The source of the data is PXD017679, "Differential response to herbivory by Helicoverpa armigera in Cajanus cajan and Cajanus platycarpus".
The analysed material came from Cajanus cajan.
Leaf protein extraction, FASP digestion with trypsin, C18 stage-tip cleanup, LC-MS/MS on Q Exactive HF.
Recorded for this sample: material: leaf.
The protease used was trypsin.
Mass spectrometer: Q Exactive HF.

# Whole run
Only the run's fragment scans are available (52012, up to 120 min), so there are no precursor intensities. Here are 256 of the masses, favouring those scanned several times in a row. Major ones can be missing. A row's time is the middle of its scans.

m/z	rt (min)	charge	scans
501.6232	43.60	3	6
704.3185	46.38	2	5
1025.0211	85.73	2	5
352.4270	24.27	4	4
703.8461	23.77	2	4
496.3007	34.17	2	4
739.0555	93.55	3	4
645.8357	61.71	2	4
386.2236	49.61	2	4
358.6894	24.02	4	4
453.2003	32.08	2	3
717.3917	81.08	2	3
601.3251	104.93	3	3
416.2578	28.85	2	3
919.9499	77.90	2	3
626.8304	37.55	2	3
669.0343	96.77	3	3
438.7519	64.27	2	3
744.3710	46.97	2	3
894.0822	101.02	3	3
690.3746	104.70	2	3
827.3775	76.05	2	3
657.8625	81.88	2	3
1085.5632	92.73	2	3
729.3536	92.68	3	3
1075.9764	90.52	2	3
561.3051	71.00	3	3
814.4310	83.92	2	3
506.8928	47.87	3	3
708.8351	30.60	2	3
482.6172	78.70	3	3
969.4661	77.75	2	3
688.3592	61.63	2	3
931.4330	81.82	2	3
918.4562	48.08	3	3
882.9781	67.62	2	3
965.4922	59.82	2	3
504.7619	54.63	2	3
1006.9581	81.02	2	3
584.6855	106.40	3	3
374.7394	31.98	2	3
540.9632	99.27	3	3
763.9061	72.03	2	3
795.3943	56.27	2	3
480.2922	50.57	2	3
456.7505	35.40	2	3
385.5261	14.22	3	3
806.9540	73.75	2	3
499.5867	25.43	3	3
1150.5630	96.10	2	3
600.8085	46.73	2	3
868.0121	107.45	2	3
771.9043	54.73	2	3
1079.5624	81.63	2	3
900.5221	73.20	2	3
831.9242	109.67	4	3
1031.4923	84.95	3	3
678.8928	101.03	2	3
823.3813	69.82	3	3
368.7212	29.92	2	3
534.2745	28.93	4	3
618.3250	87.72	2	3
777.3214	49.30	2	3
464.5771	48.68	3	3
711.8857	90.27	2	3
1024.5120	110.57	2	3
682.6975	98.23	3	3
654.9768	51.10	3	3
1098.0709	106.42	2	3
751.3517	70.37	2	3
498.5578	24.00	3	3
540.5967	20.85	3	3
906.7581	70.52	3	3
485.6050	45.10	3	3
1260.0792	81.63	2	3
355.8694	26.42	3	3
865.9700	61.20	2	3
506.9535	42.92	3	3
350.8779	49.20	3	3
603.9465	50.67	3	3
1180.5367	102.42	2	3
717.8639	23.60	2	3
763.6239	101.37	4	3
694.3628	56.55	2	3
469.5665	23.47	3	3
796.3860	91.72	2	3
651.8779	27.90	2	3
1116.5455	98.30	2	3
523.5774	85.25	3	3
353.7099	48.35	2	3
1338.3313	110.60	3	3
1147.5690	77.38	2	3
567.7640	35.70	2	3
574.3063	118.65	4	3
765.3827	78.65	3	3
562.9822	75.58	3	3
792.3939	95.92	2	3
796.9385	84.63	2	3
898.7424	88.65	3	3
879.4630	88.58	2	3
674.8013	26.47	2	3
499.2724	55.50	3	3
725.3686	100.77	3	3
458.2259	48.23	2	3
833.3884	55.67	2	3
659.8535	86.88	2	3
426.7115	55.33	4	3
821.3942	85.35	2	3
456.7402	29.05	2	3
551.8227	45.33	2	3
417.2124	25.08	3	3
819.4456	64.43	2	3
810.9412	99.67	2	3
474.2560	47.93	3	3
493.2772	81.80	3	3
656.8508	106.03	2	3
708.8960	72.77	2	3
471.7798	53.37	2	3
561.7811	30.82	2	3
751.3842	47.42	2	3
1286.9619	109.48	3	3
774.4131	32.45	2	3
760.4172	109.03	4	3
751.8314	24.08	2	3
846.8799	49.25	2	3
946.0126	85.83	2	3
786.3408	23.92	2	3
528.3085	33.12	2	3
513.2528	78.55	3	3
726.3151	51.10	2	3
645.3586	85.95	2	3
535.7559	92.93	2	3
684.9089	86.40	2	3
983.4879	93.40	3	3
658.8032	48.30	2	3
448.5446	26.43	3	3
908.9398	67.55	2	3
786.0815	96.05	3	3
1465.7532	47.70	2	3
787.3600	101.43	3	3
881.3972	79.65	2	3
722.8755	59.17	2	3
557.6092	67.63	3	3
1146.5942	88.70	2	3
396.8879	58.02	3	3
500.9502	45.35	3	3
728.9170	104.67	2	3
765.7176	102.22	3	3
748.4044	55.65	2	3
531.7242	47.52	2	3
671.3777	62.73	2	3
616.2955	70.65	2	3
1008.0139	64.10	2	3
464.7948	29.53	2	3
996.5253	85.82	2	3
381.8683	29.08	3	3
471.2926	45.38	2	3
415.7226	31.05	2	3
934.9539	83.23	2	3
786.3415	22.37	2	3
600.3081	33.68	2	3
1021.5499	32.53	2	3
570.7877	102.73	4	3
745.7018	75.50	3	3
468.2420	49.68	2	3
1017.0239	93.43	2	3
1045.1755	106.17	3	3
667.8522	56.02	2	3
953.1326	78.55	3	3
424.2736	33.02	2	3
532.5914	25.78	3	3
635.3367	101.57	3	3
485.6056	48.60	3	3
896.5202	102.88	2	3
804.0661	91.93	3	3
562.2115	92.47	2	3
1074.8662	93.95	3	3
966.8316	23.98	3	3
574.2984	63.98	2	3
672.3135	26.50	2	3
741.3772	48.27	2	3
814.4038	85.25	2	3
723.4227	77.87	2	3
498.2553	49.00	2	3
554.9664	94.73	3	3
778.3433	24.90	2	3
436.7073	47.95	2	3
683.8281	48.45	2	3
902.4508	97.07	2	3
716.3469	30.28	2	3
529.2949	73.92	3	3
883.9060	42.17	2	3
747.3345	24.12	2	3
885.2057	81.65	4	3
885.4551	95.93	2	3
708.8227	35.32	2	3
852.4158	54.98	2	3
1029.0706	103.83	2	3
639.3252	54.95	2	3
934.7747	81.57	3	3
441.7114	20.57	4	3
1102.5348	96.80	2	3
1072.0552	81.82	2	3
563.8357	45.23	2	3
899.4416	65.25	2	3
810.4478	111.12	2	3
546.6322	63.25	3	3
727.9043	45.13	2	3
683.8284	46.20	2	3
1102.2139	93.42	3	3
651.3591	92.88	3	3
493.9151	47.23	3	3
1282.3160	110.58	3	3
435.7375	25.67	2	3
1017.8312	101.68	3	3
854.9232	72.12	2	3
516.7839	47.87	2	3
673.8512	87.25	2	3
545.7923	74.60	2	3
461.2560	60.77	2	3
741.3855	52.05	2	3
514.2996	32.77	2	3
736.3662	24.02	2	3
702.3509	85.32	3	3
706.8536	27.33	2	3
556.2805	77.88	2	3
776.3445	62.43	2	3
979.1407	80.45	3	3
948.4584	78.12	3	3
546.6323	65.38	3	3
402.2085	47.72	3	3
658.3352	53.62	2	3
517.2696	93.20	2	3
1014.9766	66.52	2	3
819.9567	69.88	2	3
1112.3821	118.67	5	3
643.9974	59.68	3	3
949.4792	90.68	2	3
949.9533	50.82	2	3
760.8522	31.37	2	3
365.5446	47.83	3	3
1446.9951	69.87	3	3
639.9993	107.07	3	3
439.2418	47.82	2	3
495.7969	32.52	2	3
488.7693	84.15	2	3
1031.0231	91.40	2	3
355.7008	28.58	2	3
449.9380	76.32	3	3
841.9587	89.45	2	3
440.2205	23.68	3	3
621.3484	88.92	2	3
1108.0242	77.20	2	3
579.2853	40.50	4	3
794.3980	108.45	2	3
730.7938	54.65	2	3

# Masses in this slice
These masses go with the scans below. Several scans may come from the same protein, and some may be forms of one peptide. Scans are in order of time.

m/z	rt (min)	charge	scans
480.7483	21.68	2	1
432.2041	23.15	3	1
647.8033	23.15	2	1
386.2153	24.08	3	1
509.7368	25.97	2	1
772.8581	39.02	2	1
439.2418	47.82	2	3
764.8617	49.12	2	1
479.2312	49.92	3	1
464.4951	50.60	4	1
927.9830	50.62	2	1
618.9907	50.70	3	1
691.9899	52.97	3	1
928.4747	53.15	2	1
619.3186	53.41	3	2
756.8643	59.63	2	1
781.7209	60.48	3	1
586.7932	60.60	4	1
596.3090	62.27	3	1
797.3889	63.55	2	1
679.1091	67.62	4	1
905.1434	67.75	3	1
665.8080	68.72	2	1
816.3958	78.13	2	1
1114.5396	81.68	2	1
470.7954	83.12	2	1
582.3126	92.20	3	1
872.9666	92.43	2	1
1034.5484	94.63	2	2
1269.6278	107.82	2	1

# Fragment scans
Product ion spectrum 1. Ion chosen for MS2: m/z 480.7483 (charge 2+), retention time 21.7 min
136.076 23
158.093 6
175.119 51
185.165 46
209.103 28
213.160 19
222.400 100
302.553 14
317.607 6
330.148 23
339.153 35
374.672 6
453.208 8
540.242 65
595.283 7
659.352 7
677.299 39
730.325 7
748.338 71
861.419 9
Peak assignments: 175.12: y1; 453.21: y3; 540.24: y4; 677.30: y5; 339.15: y5^2; 748.34: y6; 374.67: y6^2; 861.42: y7; 213.16: b2; 158.09: y1-NH3; 330.15: y5-H2O^2; 730.33: y6-H2O; 185.17: a2; 209.10: int(AH); 136.08: imm. Y
Likeliest peptide: VLAHSYDR
Conf.: very high
Protein: 97 kDa heat shock protein (KK1_031484, A0A151RWH6)

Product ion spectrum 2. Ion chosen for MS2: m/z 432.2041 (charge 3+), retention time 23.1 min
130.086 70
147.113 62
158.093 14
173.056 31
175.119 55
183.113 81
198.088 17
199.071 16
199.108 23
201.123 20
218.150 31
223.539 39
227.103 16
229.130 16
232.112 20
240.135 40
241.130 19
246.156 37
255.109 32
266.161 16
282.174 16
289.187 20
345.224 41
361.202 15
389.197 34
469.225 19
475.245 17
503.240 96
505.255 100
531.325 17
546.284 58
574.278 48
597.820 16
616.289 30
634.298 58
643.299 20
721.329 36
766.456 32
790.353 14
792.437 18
Peak assignments: 175.12: y1; 246.16: y2; 345.22: y3; 505.26: y4; 634.30: y5; 721.33: y6; 389.20: b3; 503.24: b4; 574.28: b5; 790.35: b7; 158.09: y1-NH3; 229.13: y2-NH3; 616.29: y5-H2O; 241.13: b2-NH3; 643.30: b6-H2O; 361.20: a3; 475.25: a4; 546.28: a5
Likeliest peptide: RTMNASEC(cam)VAR
Conf.: very high
Protein: 97 kDa heat shock protein (KK1_031484, A0A151RWH6)

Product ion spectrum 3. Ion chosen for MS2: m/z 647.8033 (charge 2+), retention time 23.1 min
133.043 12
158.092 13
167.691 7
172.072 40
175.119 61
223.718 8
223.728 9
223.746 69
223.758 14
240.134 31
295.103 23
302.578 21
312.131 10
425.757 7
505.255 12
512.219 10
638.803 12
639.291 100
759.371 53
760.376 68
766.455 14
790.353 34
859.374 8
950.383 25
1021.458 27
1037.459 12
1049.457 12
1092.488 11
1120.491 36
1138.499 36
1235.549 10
Same neutral mass as scan 2, at another charge and at about the same time. Shared peaks include scan 2's b7, y1 and y4.
Peak assignments: 175.12: y1; 505.26: y4; 1037.46: y9; 1138.50: y10; 790.35: b7; 950.38: b8; 1049.46: b9; 1120.49: b10; 158.09: y1-NH3; 1021.46: a9; 1092.49: a10; 638.80: precursor-H2O^2; 639.29: precursor-NH3^2; 133.04: imm. C(cam)
Likeliest peptide: RTMNASEC(cam)VAR
Conf.: very high
Protein: 97 kDa heat shock protein (KK1_031484, A0A151RWH6)

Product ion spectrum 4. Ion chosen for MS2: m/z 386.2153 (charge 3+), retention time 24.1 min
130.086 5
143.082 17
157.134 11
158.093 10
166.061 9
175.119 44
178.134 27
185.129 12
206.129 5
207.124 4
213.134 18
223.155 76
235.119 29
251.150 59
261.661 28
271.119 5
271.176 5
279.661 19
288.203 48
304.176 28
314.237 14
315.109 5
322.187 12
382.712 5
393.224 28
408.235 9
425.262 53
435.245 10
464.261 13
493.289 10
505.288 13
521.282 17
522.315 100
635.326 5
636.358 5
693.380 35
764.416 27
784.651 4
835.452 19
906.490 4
Peak assignments: 175.12: y1; 288.20: y2; 425.26: y3; 213.13: y3^2; 522.32: y4; 261.66: y4^2; 636.36: y5; 693.38: y6; 764.42: y7; 382.71: y7^2; 835.45: y8; 906.49: y9; 251.15: b2; 322.19: b3; 393.22: b4; 464.26: b5; 521.28: b6; 635.33: b7; 158.09: y1-NH3; 271.18: y2-NH3; 408.24: y3-NH3; 505.29: y4-NH3; 304.18: b3-H2O; 223.16: a2; 493.29: a6; 143.08: int(AA); 157.13: int(LA-CO); 185.13: int(LA); 207.12: int(PH-CO); 235.12: int(PH)
Likeliest peptide: HLAAAGNPHIR
Conf.: very high
Protein: Target of rapamycin complex subunit LST8 (KK1_027840, A0A151S6D5)

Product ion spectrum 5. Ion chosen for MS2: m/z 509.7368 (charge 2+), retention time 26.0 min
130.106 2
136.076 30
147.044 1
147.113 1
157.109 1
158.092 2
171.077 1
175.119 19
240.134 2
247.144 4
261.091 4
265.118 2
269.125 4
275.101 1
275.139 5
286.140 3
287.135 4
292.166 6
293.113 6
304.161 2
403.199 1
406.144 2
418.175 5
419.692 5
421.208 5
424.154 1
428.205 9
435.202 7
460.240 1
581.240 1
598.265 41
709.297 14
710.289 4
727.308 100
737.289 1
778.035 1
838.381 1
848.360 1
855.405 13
Peak assignments: 175.12: y1; 304.16: y2; 435.20: y3; 598.27: y4; 727.31: y5; 855.41: y6; 428.21: y6^2; 292.17: b2; 421.21: b3; 157.11: y1-H2O; 158.09: y1-NH3; 287.14: y2-NH3; 418.18: y3-NH3; 581.24: y4-NH3; 709.30: y5-H2O; 838.38: y6-NH3; 419.69: y6-NH3^2; 275.14: b2-NH3; 403.20: b3-H2O; 261.09: int(ME); 265.12: int(EY-CO); 275.10: int(EY-H2O); 293.11: int(EY); 406.14: int(EYM-H2O); 424.15: int(EYM); 136.08: imm. Y
Likeliest peptide: YKEYMER
Conf.: very high
Protein: 97 kDa heat shock protein (KK1_031484, A0A151RWH6)

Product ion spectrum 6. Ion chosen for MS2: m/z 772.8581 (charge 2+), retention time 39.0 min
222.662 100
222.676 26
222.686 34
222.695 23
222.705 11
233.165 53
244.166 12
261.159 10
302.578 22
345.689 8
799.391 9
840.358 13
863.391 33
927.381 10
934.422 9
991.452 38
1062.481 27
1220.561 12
Peak assignments: 244.17: y2; 840.36: y7; 927.38: y8; 261.16: b2; 863.39: y8-CH4SO; 991.45: y10-CH4SO; 1220.56: y13-CH4SO; 233.17: a2
Likeliest peptide: FLGTAGASSTM(ox)M(ox)NPK
Conf.: high
Protein: 97 kDa heat shock protein (KK1_031484, A0A151RWH6)

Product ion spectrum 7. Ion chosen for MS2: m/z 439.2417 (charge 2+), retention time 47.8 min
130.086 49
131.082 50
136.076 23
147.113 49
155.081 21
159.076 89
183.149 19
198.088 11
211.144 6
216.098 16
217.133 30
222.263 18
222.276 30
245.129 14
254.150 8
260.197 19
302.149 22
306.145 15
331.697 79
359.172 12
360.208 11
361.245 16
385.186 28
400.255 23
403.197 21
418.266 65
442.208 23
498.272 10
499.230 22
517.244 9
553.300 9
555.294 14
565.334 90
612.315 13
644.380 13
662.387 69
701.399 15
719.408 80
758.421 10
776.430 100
Peak assignments: 147.11: y1; 260.20: y2; 361.25: y3; 418.27: y4; 565.33: y5; 662.39: y6; 331.70: y6^2; 719.41: y7; 360.21: y7^2; 776.43: y8; 159.08: b2; 216.10: b3; 517.24: b6; 130.09: y1-NH3; 400.26: y4-H2O; 644.38: y6-H2O; 701.40: y7-H2O; 758.42: y8-H2O; 198.09: b3-H2O; 442.21: b5-H2O; 499.23: b6-H2O; 131.08: a2; 155.08: int(GP); 217.13: int(PF-CO); 245.13: int(PF); 302.15: int(GPF); 306.15: int(FGT); 359.17: int(GGPF); 403.20: int(PFGT)
Likeliest peptide: TGGPFGTIK
Conf.: very high
Protein: L-ascorbate peroxidase (APX, C4PBJ4)

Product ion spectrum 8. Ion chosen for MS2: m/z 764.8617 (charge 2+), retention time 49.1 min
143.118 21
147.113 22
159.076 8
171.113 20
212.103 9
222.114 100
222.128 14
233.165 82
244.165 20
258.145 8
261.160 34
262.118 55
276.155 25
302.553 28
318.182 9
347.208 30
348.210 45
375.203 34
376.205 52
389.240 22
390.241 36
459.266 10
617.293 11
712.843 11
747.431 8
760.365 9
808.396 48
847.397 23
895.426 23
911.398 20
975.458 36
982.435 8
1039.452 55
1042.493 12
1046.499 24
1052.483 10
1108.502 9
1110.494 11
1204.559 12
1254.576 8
Compared with scan 6, the neutral mass is about 15.99 Da lighter. The peaks in common include scan 6's b2 and y2. Moved by the same mass: scan 6's y8 to 911.40.
Peak assignments: 147.11: y1; 244.17: y2; 911.40: y8; 982.44: y9; 1039.45: y10; 1110.49: y11; 261.16: b2; 318.18: b3; 760.37: y7-CH4SO; 847.40: y8-CH4SO; 975.46: y10-CH4SO; 1046.50: y11-CH4SO; 1204.56: y13-CH4SO; 233.17: a2
Likeliest peptide: FLGTAGASSTMM(ox)NPK
Conf.: low
Could also be: FLGTAGASSTM(ox)MNPK, low
The fragments leave the site open.
Protein: 97 kDa heat shock protein (KK1_031484, A0A151RWH6)

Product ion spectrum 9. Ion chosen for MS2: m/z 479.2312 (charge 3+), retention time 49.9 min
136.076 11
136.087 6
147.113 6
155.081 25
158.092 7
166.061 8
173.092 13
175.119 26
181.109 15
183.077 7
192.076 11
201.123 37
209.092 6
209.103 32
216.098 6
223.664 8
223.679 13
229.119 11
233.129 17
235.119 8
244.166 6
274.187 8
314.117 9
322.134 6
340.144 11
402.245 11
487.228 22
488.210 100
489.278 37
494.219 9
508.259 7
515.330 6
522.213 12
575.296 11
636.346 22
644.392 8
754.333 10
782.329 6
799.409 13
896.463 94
Peak assignments: 175.12: y1; 274.19: y2; 402.25: y3; 489.28: y4; 636.35: y5; 799.41: y6; 896.46: y7; 158.09: y1-NH3; 508.26: y8-H2O^2; 183.08: b2-H2O; 314.12: b3-H2O; 522.21: b5-H2O; 782.33: b7-H2O; 173.09: a2; 181.11: int(AH-CO); 209.10: int(AH); 216.10: int(SQ); 235.12: int(HP); 340.14: int(MAH); 136.08: imm. Y
Likeliest peptide: EAMAHPYFSQVR
Conf.: very high
Protein: non-specific serine/threonine protein kinase (KK1_010731, A0A151TWQ5)

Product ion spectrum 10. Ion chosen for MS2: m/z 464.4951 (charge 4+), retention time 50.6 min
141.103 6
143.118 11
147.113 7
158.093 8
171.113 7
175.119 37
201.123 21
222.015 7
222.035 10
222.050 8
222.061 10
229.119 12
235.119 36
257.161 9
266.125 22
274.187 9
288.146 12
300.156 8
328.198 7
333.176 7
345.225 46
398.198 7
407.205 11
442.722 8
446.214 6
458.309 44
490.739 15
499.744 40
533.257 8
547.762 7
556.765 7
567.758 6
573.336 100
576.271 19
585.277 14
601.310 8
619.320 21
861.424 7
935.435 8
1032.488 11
Peak assignments: 175.12: y1; 274.19: y2; 345.23: y3; 458.31: y4; 573.34: y5; 235.12: b2; 619.32: b6; 407.21: b8^2; 442.72: b9^2; 499.74: b10^2; 556.77: b11^2; 585.28: b12^2; 158.09: y1-NH3; 257.16: y2-NH3; 328.20: y3-NH3; 288.15: b3-H2O; 601.31: b6-H2O; 398.20: b8-H2O^2; 490.74: b10-H2O^2; 547.76: b11-H2O^2; 576.27: b12-H2O^2; 143.12: int(GL-CO); 171.11: int(GL); 201.12: int(LD-CO); 229.12: int(LD); 266.13: int(AHG); 300.16: int(DIA)
Likeliest peptide: HPAELAHGANNGLDIAVR
Conf.: very high
Protein: L-ascorbate peroxidase (APX, C4PBJ4)

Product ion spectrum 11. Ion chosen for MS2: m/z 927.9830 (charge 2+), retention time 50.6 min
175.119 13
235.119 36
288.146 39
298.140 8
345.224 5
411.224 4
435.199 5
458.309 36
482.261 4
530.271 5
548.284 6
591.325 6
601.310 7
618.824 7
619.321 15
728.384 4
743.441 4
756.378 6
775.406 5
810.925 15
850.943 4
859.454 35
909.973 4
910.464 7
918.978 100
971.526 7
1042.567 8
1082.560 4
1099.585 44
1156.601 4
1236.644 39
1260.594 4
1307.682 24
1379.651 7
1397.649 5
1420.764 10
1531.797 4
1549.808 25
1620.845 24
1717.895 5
The same neutral mass as scan 10, at another charge and at about the same time. Recurring here: that scan's b2, b6, y1, y3 and y4.
Peak assignments: 175.12: y1; 345.22: y3; 458.31: y4; 743.44: y7; 971.53: y9; 1042.57: y10; 1099.59: y11; 1236.64: y12; 618.82: y12^2; 1307.68: y13; 1420.76: y14; 1549.81: y15; 775.41: y15^2; 1620.85: y16; 810.93: y16^2; 1717.90: y17; 859.45: y17^2; 235.12: b2; 435.20: b4; 548.28: b5; 619.32: b6; 756.38: b7; 1397.65: b14; 1082.56: y11-NH3; 1531.80: y15-H2O; 850.94: y17-NH3^2; 288.15: b3-H2O; 530.27: b5-H2O; 601.31: b6-H2O; 1379.65: b14-H2O; 591.33: a6; 728.38: a7; 918.98: precursor-H2O^2; 298.14: int(PAE); 411.22: int(PAEL); 482.26: int(PAELA)
Likeliest peptide: HPAELAHGANNGLDIAVR
Conf.: very high
Protein: L-ascorbate peroxidase (APX, C4PBJ4)

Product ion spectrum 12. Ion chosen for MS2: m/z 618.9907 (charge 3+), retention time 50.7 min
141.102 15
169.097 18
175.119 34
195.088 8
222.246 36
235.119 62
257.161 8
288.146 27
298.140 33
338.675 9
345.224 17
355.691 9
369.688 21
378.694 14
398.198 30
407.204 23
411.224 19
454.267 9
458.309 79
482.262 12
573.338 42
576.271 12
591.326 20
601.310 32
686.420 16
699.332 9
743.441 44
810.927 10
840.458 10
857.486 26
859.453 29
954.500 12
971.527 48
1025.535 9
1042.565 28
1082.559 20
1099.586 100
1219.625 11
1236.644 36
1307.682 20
The same neutral mass as scan 10, in a different charge state and at about the same time. Recurring here: scan 10's b2, b8^2, y1, y3, y4 and y5.
Peak assignments: 175.12: y1; 345.22: y3; 458.31: y4; 573.34: y5; 686.42: y6; 743.44: y7; 857.49: y8; 971.53: y9; 1042.57: y10; 1099.59: y11; 1236.64: y12; 1307.68: y13; 810.93: y16^2; 859.45: y17^2; 235.12: b2; 378.69: b7^2; 407.20: b8^2; 699.33: b14^2; 257.16: y2-NH3; 840.46: y8-NH3; 954.50: y9-NH3; 1025.54: y10-NH3; 1082.56: y11-NH3; 1219.63: y12-NH3; 288.15: b3-H2O; 601.31: b6-H2O; 369.69: b7-H2O^2; 398.20: b8-H2O^2; 576.27: b12-H2O^2; 141.10: int(PA-CO); 169.10: int(PA); 195.09: int(HG); 298.14: int(PAE); 411.22: int(PAEL); 482.26: int(PAELA)
Likeliest peptide: HPAELAHGANNGLDIAVR
Conf.: very high
Protein: L-ascorbate peroxidase (APX, C4PBJ4)

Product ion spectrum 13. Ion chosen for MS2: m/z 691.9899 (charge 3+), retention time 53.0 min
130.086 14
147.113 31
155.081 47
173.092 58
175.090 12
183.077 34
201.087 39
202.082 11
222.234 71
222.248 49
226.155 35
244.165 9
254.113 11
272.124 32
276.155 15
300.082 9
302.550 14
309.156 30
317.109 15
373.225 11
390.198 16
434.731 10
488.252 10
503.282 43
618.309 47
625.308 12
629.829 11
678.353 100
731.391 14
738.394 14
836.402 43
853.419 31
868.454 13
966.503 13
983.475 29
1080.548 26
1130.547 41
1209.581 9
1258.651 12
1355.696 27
Peak assignments: 147.11: y1; 276.16: y2; 390.20: y3; 503.28: y4; 618.31: y5; 731.39: y6; 868.45: y7; 434.73: y7^2; 983.48: y8; 1130.55: y9; 1258.65: y10; 629.83: y10^2; 1355.70: y11; 678.35: y11^2; 836.40: y14^2; 201.09: b2; 272.12: b3; 130.09: y1-NH3; 183.08: b2-H2O; 254.11: b3-H2O; 173.09: a2; 202.08: int(SN); 226.16: int(PK); 317.11: int(SND); 373.23: int(PKF); 488.25: int(DPKF); 625.31: int(PKFDH); 738.39: int(PKFDHI)
Likeliest peptide: EAAMSNDPKFDHIDINEK
Conf.: very high
Protein: 97 kDa heat shock protein (KK1_031484, A0A151RWH6)

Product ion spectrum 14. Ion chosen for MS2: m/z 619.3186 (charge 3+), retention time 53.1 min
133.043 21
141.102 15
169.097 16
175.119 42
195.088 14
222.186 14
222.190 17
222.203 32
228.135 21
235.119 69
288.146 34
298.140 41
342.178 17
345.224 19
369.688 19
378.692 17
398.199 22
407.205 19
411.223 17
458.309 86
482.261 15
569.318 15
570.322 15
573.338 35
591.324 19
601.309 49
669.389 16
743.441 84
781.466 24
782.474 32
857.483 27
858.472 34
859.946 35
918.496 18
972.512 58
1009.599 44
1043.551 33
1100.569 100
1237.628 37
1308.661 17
Relative to scan 11, the neutral mass is about 0.98 Da heavier. The peaks in common include scan 11's b2, y1, y3, y4 and y7. Shifted by that mass: scan 11's y9 to 972.51, y10 to 1043.55, y11 to 1100.57, y12 to 1237.63, y13 to 1308.66.
Peak assignments: 175.12: y1; 345.22: y3; 458.31: y4; 573.34: y5; 743.44: y7; 858.47: y8; 972.51: y9; 1043.55: y10; 1100.57: y11; 1237.63: y12; 1308.66: y13; 859.95: y17^2; 235.12: b2; 378.69: b7^2; 407.21: b8^2; 669.39: y6-NH3; 288.15: b3-H2O; 601.31: b6-H2O; 369.69: b7-H2O^2; 398.20: b8-H2O^2; 141.10: int(PA-CO); 169.10: int(PA); 195.09: int(HG); 298.14: int(PAE); 411.22: int(PAEL); 482.26: int(PAELA)
Likeliest peptide: HPAELAHGANN(deam)GLDIAVR
Conf.: high
Could also be: HPAELAHGAN(deam)NGLDIAVR, very low
The fragments leave the site open.
Protein: L-ascorbate peroxidase (APX, C4PBJ4)

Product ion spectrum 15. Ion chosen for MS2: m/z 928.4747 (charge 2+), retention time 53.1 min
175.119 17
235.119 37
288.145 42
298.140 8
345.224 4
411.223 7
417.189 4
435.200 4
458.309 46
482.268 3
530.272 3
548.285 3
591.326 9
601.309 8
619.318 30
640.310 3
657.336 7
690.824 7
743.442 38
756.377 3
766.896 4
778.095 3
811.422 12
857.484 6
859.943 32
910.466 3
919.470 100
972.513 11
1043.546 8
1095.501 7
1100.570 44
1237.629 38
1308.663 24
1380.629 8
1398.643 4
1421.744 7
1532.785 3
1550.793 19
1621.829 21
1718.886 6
Same neutral mass as scan 14, in a different charge state and at about the same time. Shared peaks include scan 14's y4, y7, y9, y10, y11, y12, y13 and y17^2.
Peak assignments: 175.12: y1; 345.22: y3; 458.31: y4; 743.44: y7; 972.51: y9; 1043.55: y10; 1100.57: y11; 1237.63: y12; 1308.66: y13; 1421.74: y14; 1550.79: y15; 1621.83: y16; 811.42: y16^2; 1718.89: y17; 859.94: y17^2; 235.12: b2; 435.20: b4; 548.29: b5; 619.32: b6; 756.38: b7; 1398.64: b14; 1532.79: y15-H2O; 766.90: y15-H2O^2; 288.15: b3-H2O; 417.19: b4-H2O; 530.27: b5-H2O; 601.31: b6-H2O; 1095.50: b11-H2O; 1380.63: b14-H2O; 690.82: b14-H2O^2; 591.33: a6; 919.47: precursor-H2O^2; 298.14: int(PAE); 411.22: int(PAEL)
Likeliest peptide: HPAELAHGANN(deam)GLDIAVR
Conf.: high
Could also be: HPAELAHGAN(deam)NGLDIAVR, very low
The fragments leave the site open.
Protein: L-ascorbate peroxidase (APX, C4PBJ4)

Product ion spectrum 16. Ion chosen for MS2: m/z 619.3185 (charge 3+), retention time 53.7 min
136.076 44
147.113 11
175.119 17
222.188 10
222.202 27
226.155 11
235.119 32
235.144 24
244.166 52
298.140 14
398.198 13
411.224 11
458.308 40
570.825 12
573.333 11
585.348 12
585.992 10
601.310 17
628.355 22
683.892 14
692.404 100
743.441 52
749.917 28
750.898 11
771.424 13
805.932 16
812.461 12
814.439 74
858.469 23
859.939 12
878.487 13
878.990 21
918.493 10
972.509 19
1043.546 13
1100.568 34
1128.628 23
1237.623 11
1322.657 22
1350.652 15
Same precursor as scan 14. Shared peaks include scan 14's y5, y7, y8, y9, y10, y11, y12 and y17^2.
Peak assignments: 175.12: y1; 458.31: y4; 573.33: y5; 743.44: y7; 858.47: y8; 972.51: y9; 1043.55: y10; 1100.57: y11; 1237.62: y12; 859.94: y17^2; 235.12: b2; 601.31: b6-H2O; 398.20: b8-H2O^2; 298.14: int(PAE); 411.22: int(PAEL)
Likeliest peptide: HPAELAHGANN(deam)GLDIAVR
Conf.: very high
Protein: L-ascorbate peroxidase (APX, C4PBJ4)

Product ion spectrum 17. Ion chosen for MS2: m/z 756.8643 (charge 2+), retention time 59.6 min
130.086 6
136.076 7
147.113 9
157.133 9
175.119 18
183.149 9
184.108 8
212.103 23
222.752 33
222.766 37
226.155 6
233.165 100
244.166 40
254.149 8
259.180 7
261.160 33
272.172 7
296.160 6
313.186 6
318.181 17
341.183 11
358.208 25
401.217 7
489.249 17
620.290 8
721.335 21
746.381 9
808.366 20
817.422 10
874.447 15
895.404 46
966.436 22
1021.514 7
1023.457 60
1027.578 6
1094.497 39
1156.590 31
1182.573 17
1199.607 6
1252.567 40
Against scan 6, the neutral mass is about 31.99 Da lighter. The peaks in common include that scan's b2 and y2. Moved by the same mass: that scan's y7 to 808.37, y8 to 895.40.
Peak assignments: 147.11: y1; 244.17: y2; 358.21: y3; 489.25: y4; 620.29: y5; 721.34: y6; 808.37: y7; 895.40: y8; 966.44: y9; 1023.46: y10; 1094.50: y11; 1252.57: y13; 261.16: b2; 318.18: b3; 130.09: y1-NH3; 226.16: y2-H2O; 341.18: y3-NH3; 401.22: b4-H2O; 233.17: a2; 184.11: int(NP-CO); 212.10: int(NP)
Likeliest peptide: FLGTAGASSTMMNPK
Conf.: very high
Protein: 97 kDa heat shock protein (KK1_031484, A0A151RWH6)

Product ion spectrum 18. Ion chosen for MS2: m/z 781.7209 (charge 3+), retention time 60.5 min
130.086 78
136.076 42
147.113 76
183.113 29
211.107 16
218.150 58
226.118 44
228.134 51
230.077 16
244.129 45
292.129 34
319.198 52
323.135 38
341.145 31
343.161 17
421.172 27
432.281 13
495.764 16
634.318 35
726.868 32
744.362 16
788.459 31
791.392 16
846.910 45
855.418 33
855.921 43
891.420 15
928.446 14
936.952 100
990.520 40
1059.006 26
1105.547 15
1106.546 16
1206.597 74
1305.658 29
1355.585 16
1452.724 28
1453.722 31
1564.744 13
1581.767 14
Peak assignments: 147.11: y1; 218.15: y2; 319.20: y3; 432.28: y4; 788.46: y7; 990.52: y9; 495.76: y9^2; 1105.55: y10; 1206.60: y11; 1305.66: y12; 1452.72: y13; 726.87: y13^2; 1581.77: y14; 791.39: y14^2; 855.42: y15^2; 936.95: y16^2; 228.13: b2; 343.16: b3; 634.32: b5; 891.42: b7; 130.09: y1-NH3; 1564.74: y14-NH3; 846.91: y15-NH3^2; 928.45: y16-NH3^2; 211.11: b2-NH3; 744.36: b6-H2O; 230.08: int(ND); 244.13: int(DK); 292.13: int(YQ); 421.17: int(YQE); 136.08: imm. Y; 855.92: y15^2 iso1; 1106.55: y10 iso1; 1453.72: y13 iso1
Likeliest peptide: LNDKYQEFVTDSDREALTAK
Conf.: very high
Protein: 97 kDa heat shock protein (KK1_031484, A0A151RWH6)

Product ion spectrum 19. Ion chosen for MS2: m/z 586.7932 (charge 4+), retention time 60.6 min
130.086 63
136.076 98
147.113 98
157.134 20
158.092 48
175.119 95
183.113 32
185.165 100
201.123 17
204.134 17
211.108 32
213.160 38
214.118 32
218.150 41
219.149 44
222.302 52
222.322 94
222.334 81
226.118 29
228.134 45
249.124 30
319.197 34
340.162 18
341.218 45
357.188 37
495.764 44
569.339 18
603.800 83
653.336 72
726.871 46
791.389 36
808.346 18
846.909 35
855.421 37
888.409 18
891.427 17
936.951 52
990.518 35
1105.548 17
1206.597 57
Peak assignments: 147.11: y1; 218.15: y2; 319.20: y3; 990.52: y9; 495.76: y9^2; 1105.55: y10; 1206.60: y11; 603.80: y11^2; 653.34: y12^2; 726.87: y13^2; 791.39: y14^2; 855.42: y15^2; 936.95: y16^2; 228.13: b2; 891.43: b7; 130.09: y1-NH3; 201.12: y2-NH3; 846.91: y15-NH3^2; 211.11: b2-NH3; 357.19: int(REA); 136.08: imm. Y
Likeliest peptide: LNDKYQEFVTDSDREALTAK at M+1
Conf.: very high
Protein: 97 kDa heat shock protein (KK1_031484, A0A151RWH6)

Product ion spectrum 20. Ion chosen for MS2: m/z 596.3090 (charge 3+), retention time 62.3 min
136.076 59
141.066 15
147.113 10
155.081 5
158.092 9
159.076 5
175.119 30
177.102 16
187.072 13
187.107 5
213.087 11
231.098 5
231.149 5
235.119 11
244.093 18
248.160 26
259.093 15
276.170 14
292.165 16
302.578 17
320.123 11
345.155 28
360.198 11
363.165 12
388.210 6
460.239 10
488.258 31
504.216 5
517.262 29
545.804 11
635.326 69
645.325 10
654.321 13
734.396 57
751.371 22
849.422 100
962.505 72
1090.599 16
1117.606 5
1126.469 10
Peak assignments: 175.12: y1; 360.20: y3; 488.26: y4; 635.33: y5; 734.40: y6; 849.42: y7; 962.51: y8; 1090.60: y9; 545.80: y9^2; 276.17: b2; 158.09: y1-NH3; 231.10: int(EE-CO); 259.09: int(EE); 292.17: int(YK); 136.08: imm. Y
Likeliest peptide: FKEEYKIDVFQNAR
Conf.: very high
Protein: 97 kDa heat shock protein (KK1_031484, A0A151RWH6)

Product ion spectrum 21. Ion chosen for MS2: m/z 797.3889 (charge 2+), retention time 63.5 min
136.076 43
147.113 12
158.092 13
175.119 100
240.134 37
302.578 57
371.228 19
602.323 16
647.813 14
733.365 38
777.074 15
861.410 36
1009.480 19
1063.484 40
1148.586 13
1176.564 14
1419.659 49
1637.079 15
Peak assignments: 175.12: y1; 602.32: y5; 733.37: y6; 1009.48: y8; 647.81: y10^2; 861.41: b7; 1063.48: b9; 1176.56: b10; 1419.66: b12; 158.09: y1-NH3
Likeliest peptide: AVEREFEMALQDR
Conf.: very high
Protein: 97 kDa heat shock protein (KK1_031484, A0A151RWH6)

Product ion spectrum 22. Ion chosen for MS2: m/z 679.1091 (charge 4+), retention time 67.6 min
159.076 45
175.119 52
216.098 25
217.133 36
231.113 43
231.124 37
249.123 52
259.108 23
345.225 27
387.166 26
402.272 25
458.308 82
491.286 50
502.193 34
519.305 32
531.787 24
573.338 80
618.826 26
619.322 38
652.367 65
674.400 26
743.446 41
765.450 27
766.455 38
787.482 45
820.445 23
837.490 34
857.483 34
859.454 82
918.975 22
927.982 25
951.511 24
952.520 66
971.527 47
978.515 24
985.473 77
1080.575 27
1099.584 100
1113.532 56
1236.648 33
Compared with scan 11, the neutral mass is about 858.46 Da heavier. Shared peaks include scan 11's y1, y3, y4, y7, y9, y11, y12 and y12^2.
Peak assignments: 175.12: y1; 345.23: y3; 458.31: y4; 573.34: y5; 743.45: y7; 857.48: y8; 971.53: y9; 1099.58: y11; 1236.65: y12; 618.83: y12^2; 927.98: y18^2; 159.08: b2; 216.10: b3; 918.98: y18-H2O^2; 978.52: b10-H2O; 619.32: int(PAELAH)
Likeliest peptide: TGGPFGTIKHPAELAHGANNGLDIAVR
Conf.: high
Protein: L-ascorbate peroxidase (APX, C4PBJ4)

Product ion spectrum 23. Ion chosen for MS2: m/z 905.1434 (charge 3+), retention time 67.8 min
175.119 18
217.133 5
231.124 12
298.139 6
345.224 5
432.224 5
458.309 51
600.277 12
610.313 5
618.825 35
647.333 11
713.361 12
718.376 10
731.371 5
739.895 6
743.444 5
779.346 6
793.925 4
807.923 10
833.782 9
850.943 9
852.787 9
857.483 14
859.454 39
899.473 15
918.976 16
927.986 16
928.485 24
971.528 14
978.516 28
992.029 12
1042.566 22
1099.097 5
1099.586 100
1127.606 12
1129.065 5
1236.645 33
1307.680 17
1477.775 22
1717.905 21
Same neutral mass as scan 22, in a different charge state and at about the same time. Recurring here: that scan's y4, y7, y8, y9, y11, y12, y12^2 and y18^2.
Peak assignments: 175.12: y1; 345.22: y3; 458.31: y4; 743.44: y7; 857.48: y8; 971.53: y9; 1042.57: y10; 1099.59: y11; 1236.65: y12; 618.83: y12^2; 1307.68: y13; 1717.91: y17; 927.99: y18^2; 992.03: y19^2; 1099.10: y21^2; 1127.61: y22^2; 731.37: b8; 647.33: b13^2; 1477.78: b15; 807.92: b16^2; 610.31: y12-NH3^2; 850.94: y17-NH3^2; 918.98: y18-H2O^2; 600.28: b7-H2O; 713.36: b8-H2O; 978.52: b10-H2O; 899.47: precursor-NH3^3; 298.14: int(PAE); 928.49: y18^2 iso1
Likeliest peptide: TGGPFGTIKHPAELAHGANNGLDIAVR
Conf.: very high
Protein: L-ascorbate peroxidase (APX, C4PBJ4)

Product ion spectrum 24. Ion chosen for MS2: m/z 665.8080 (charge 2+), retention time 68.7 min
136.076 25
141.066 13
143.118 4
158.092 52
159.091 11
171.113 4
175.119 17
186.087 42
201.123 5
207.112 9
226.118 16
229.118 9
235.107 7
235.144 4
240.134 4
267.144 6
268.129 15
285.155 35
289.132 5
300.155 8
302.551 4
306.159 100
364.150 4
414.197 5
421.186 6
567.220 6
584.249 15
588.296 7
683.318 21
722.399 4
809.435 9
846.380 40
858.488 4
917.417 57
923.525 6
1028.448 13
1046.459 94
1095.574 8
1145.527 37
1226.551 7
Peak assignments: 175.12: y1; 306.16: y2; 421.19: y3; 584.25: y4; 683.32: y5; 846.38: y6; 917.42: y7; 1046.46: y8; 1145.53: y9; 186.09: b2; 285.16: b3; 414.20: b4; 289.13: y2-NH3; 567.22: y4-NH3; 1028.45: y8-H2O; 267.14: b3-H2O; 268.13: b3-NH3; 158.09: a2; 143.12: int(AV-CO); 171.11: int(AV); 201.12: int(VE-CO); 207.11: int(AY-CO); 229.12: int(VE); 235.11: int(AY); 300.16: int(AVE); 364.15: int(EAY); 136.08: imm. Y
Likeliest peptide: NAVEAYVYDMR
Conf.: very high
Protein: 97 kDa heat shock protein (KK1_031484, A0A151RWH6)

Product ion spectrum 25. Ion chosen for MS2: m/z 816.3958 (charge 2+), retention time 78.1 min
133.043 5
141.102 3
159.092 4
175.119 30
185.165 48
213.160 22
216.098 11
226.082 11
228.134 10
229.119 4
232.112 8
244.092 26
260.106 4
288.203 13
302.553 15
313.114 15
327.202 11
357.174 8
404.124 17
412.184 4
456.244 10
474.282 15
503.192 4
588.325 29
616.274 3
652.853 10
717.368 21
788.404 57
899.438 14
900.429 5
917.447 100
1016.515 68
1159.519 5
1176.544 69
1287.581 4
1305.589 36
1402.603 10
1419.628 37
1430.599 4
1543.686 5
Peak assignments: 175.12: y1; 288.20: y2; 474.28: y3; 588.33: y4; 717.37: y5; 788.40: y6; 917.45: y7; 1016.52: y8; 1176.54: y9; 1305.59: y10; 1419.63: y11; 213.16: b2; 327.20: b3; 456.24: b4; 616.27: b5; 899.44: y7-H2O; 1159.52: y9-NH3; 1287.58: y10-H2O; 1402.60: y11-NH3; 185.17: a2; 216.10: int(NE-CO); 226.08: int(NE-H2O); 228.13: int(LN); 229.12: int(VE); 232.11: int(C(cam)V-CO); 244.09: int(NE); 260.11: int(C(cam)V); 357.17: int(LNE); 404.12: int(NEC(cam)); 503.19: int(NEC(cam)V); 133.04: imm. C(cam); 159.09: imm. W
Likeliest peptide: VLNEC(cam)VEAENWLR
Conf.: very high
Protein: 97 kDa heat shock protein (KK1_031484, A0A151RWH6)

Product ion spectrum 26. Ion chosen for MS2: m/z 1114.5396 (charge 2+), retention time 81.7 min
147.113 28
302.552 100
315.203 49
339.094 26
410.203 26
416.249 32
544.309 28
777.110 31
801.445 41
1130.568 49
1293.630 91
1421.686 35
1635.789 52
Peak assignments: 147.11: y1; 315.20: y3; 416.25: y4; 544.31: y5; 801.45: y8; 1130.57: y11; 1293.63: y12; 1421.69: y13; 1635.79: y15
Likeliest peptide: SGTFSIDVQYDDVSGLQTPAK
Conf.: high
Protein: 97 kDa heat shock protein (KK1_031484, A0A151RWH6)

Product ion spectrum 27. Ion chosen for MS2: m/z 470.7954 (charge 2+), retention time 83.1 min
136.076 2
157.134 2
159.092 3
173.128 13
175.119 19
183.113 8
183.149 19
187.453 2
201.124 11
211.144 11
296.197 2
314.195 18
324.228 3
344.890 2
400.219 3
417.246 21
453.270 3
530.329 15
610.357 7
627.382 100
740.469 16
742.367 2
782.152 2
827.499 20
Peak assignments: 175.12: y1; 417.25: y3; 530.33: y4; 627.38: y5; 314.20: y5^2; 740.47: y6; 827.50: y7; 201.12: b2; 400.22: y3-NH3; 610.36: y5-NH3; 183.11: b2-H2O; 296.20: b3-H2O; 173.13: a2; 183.15: int(LP-CO); 211.14: int(LP); 324.23: int(LPI); 453.27: int(PILE)
Likeliest peptide: LSLPILER
Conf.: very high
Protein: 97 kDa heat shock protein (KK1_031484, A0A151RWH6)

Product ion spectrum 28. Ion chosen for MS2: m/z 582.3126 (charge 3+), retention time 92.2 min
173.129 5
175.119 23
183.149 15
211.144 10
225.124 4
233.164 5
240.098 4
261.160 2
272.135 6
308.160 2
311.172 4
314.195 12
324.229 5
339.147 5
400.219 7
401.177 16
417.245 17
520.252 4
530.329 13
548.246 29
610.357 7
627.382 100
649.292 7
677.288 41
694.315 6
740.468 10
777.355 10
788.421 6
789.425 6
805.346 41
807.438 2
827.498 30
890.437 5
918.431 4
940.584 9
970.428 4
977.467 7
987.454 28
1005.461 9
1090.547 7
Against scan 27, the neutral mass is about 804.34 Da heavier. The peaks in common include scan 27's y1, y3, y4, y5, y5^2, y6 and y7. Shifted by that mass: scan 27's b2 to 1005.46 (b8 here).
Peak assignments: 175.12: y1; 417.25: y3; 530.33: y4; 627.38: y5; 314.20: y5^2; 740.47: y6; 827.50: y7; 940.58: y8; 272.14: b2; 401.18: b3; 548.25: b4; 677.29: b5; 339.15: b5^2; 805.35: b6; 918.43: b7; 1005.46: b8; 400.22: y3-NH3; 610.36: y5-NH3; 987.45: b8-H2O; 520.25: a4; 649.29: a5; 777.36: a6; 890.44: a7; 977.47: a8; 183.15: int(LP-CO); 211.14: int(LP); 324.23: int(LPI)
Likeliest peptide: RDEFEQLSLPILER
Conf.: very high
Protein: 97 kDa heat shock protein (KK1_031484, A0A151RWH6)

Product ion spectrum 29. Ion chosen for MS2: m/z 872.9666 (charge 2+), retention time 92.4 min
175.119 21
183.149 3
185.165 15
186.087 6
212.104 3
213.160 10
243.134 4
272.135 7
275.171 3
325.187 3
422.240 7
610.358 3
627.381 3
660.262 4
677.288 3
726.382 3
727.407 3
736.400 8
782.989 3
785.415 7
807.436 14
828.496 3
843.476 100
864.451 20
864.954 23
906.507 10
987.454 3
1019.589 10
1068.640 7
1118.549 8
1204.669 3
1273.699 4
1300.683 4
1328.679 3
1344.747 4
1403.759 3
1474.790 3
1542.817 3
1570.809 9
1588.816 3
The same neutral mass as scan 28, at another charge and at about the same time. Shared peaks include that scan's b2, b5, y1 and y5.
Peak assignments: 175.12: y1; 627.38: y5; 1068.64: y9; 1344.75: y11; 1588.82: y13; 272.14: b2; 677.29: b5; 1118.55: b9; 1328.68: b11; 1570.81: b13; 610.36: y5-NH3; 660.26: b5-NH3; 987.45: b8-H2O; 1300.68: a11; 1542.82: a13; 864.45: precursor-NH3^2; 864.95: precursor-NH3^2 iso1
Likeliest peptide: RDEFEQLSLPILER
Conf.: very high
Protein: 97 kDa heat shock protein (KK1_031484, A0A151RWH6)

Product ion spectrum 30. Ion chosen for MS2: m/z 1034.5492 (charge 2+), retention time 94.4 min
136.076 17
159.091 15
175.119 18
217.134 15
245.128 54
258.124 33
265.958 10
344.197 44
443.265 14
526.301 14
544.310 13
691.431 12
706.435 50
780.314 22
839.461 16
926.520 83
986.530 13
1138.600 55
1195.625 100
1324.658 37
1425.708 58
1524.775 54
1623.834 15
Peak assignments: 175.12: y1; 706.44: y6; 926.52: y8; 1138.60: y10; 1195.63: y11; 1324.66: y12; 1425.71: y13; 1524.78: y14; 1623.83: y15; 544.31: b5; 526.30: b5-H2O; 217.13: int(PF-CO); 245.13: int(PF); 344.20: int(PFV); 443.27: int(PFVV); 136.08: imm. Y
Likeliest peptide: SLPFVVTEGPDGYPLIHAR
Conf.: very high
Protein: 97 kDa heat shock protein (KK1_031484, A0A151RWH6)

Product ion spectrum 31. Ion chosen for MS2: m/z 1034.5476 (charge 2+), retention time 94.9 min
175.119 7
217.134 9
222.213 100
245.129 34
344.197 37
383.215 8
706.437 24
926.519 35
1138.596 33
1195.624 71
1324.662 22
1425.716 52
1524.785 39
The same precursor as scan 30. Shared peaks include scan 30's y1, y6, y8, y10, y11, y12, y13 and y14.
Peak assignments: 175.12: y1; 383.22: y3; 706.44: y6; 926.52: y8; 1138.60: y10; 1195.62: y11; 1324.66: y12; 1425.72: y13; 1524.79: y14; 217.13: int(PF-CO); 245.13: int(PF); 344.20: int(PFV)
Likeliest peptide: SLPFVVTEGPDGYPLIHAR
Conf.: very high
Protein: 97 kDa heat shock protein (KK1_031484, A0A151RWH6)

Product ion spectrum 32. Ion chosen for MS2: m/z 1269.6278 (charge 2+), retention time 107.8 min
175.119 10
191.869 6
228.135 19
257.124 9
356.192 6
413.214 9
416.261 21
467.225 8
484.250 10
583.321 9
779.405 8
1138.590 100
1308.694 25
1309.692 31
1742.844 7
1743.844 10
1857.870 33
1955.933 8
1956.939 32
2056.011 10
Peak assignments: 175.12: y1; 416.26: y3; 779.41: y6; 1138.59: y9; 1308.69: y11; 1955.93: y16; 228.14: b2; 413.21: b4; 484.25: b5; 583.32: b6; 467.23: b5-NH3; 257.12: int(NAA); 356.19: int(NAAV); 1309.69: y11 iso1
Likeliest peptide: NLNAAVVDC(cam)C(cam)IGIPVYFTDLQR
Conf.: high
Protein: 97 kDa heat shock protein (KK1_031484, A0A151RWH6)

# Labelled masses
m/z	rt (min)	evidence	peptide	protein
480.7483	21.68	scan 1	VLAHSYDR	97 kDa heat shock protein (A0A151RWH6)
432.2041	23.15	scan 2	RTMNASEC(cam)VAR	97 kDa heat shock protein (A0A151RWH6)
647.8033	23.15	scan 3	RTMNASEC(cam)VAR	97 kDa heat shock protein (A0A151RWH6)
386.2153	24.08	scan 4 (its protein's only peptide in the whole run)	HLAAAGNPHIR	Target of rapamycin complex subunit LST8 (A0A151S6D5) (rests on one peptide)
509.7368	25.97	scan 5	YKEYMER	97 kDa heat shock protein (A0A151RWH6)
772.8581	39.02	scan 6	FLGTAGASSTM(ox)M(ox)NPK	97 kDa heat shock protein (A0A151RWH6)
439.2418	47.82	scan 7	TGGPFGTIK	APX
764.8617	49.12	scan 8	FLGTAGASSTMM(ox)NPK (site uncertain)	97 kDa heat shock protein (A0A151RWH6)
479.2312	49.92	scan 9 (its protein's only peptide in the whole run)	EAMAHPYFSQVR	non-specific serine/threonine protein kinase (A0A151TWQ5) (rests on one peptide)
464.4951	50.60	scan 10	HPAELAHGANNGLDIAVR	APX
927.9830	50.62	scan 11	HPAELAHGANNGLDIAVR	APX
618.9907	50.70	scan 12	HPAELAHGANNGLDIAVR	APX
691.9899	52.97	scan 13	EAAMSNDPKFDHIDINEK	97 kDa heat shock protein (A0A151RWH6)
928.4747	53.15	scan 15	HPAELAHGANN(deam)GLDIAVR (site uncertain)	APX
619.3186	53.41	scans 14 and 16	HPAELAHGANN(deam)GLDIAVR	APX
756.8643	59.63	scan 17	FLGTAGASSTMMNPK	97 kDa heat shock protein (A0A151RWH6)
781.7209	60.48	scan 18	LNDKYQEFVTDSDREALTAK	97 kDa heat shock protein (A0A151RWH6)
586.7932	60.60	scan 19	LNDKYQEFVTDSDREALTAK at M+1	97 kDa heat shock protein (A0A151RWH6)
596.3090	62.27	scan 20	FKEEYKIDVFQNAR	97 kDa heat shock protein (A0A151RWH6)
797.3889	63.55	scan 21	AVEREFEMALQDR	97 kDa heat shock protein (A0A151RWH6)
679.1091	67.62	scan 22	TGGPFGTIKHPAELAHGANNGLDIAVR	APX
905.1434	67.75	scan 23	TGGPFGTIKHPAELAHGANNGLDIAVR	APX
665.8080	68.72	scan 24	NAVEAYVYDMR	97 kDa heat shock protein (A0A151RWH6)
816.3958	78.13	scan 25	VLNEC(cam)VEAENWLR	97 kDa heat shock protein (A0A151RWH6)
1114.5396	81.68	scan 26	SGTFSIDVQYDDVSGLQTPAK	97 kDa heat shock protein (A0A151RWH6)
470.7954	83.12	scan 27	LSLPILER	97 kDa heat shock protein (A0A151RWH6)
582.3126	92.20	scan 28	RDEFEQLSLPILER	97 kDa heat shock protein (A0A151RWH6)
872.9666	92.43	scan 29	RDEFEQLSLPILER	97 kDa heat shock protein (A0A151RWH6)
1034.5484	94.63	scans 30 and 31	SLPFVVTEGPDGYPLIHAR	97 kDa heat shock protein (A0A151RWH6)
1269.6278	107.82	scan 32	NLNAAVVDC(cam)C(cam)IGIPVYFTDLQR	97 kDa heat shock protein (A0A151RWH6)

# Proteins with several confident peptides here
- Scans 1, 2, 3, 5, 6, 8, 13, 17, 18, 19, 20, 21, 24, 25, 26, 27, 28, 29, 30, 31 and 32: 15 peptides of 97 kDa heat shock protein (KK1_031484, A0A151RWH6). These scans cover residues 47-61, 86-104, 132-153, 208-215, 234-247, 288-301, 349-359, 429-449, 594-606, 616-626, 629-648, 686-692, 708-725 and 728-740 of its 874 residues.
- Scans 7, 10, 11, 12, 14, 15, 16, 22 and 23: 3 peptides of L-ascorbate peroxidase (APX, C4PBJ4). These scans cover residues 11-37 of its 204 residues.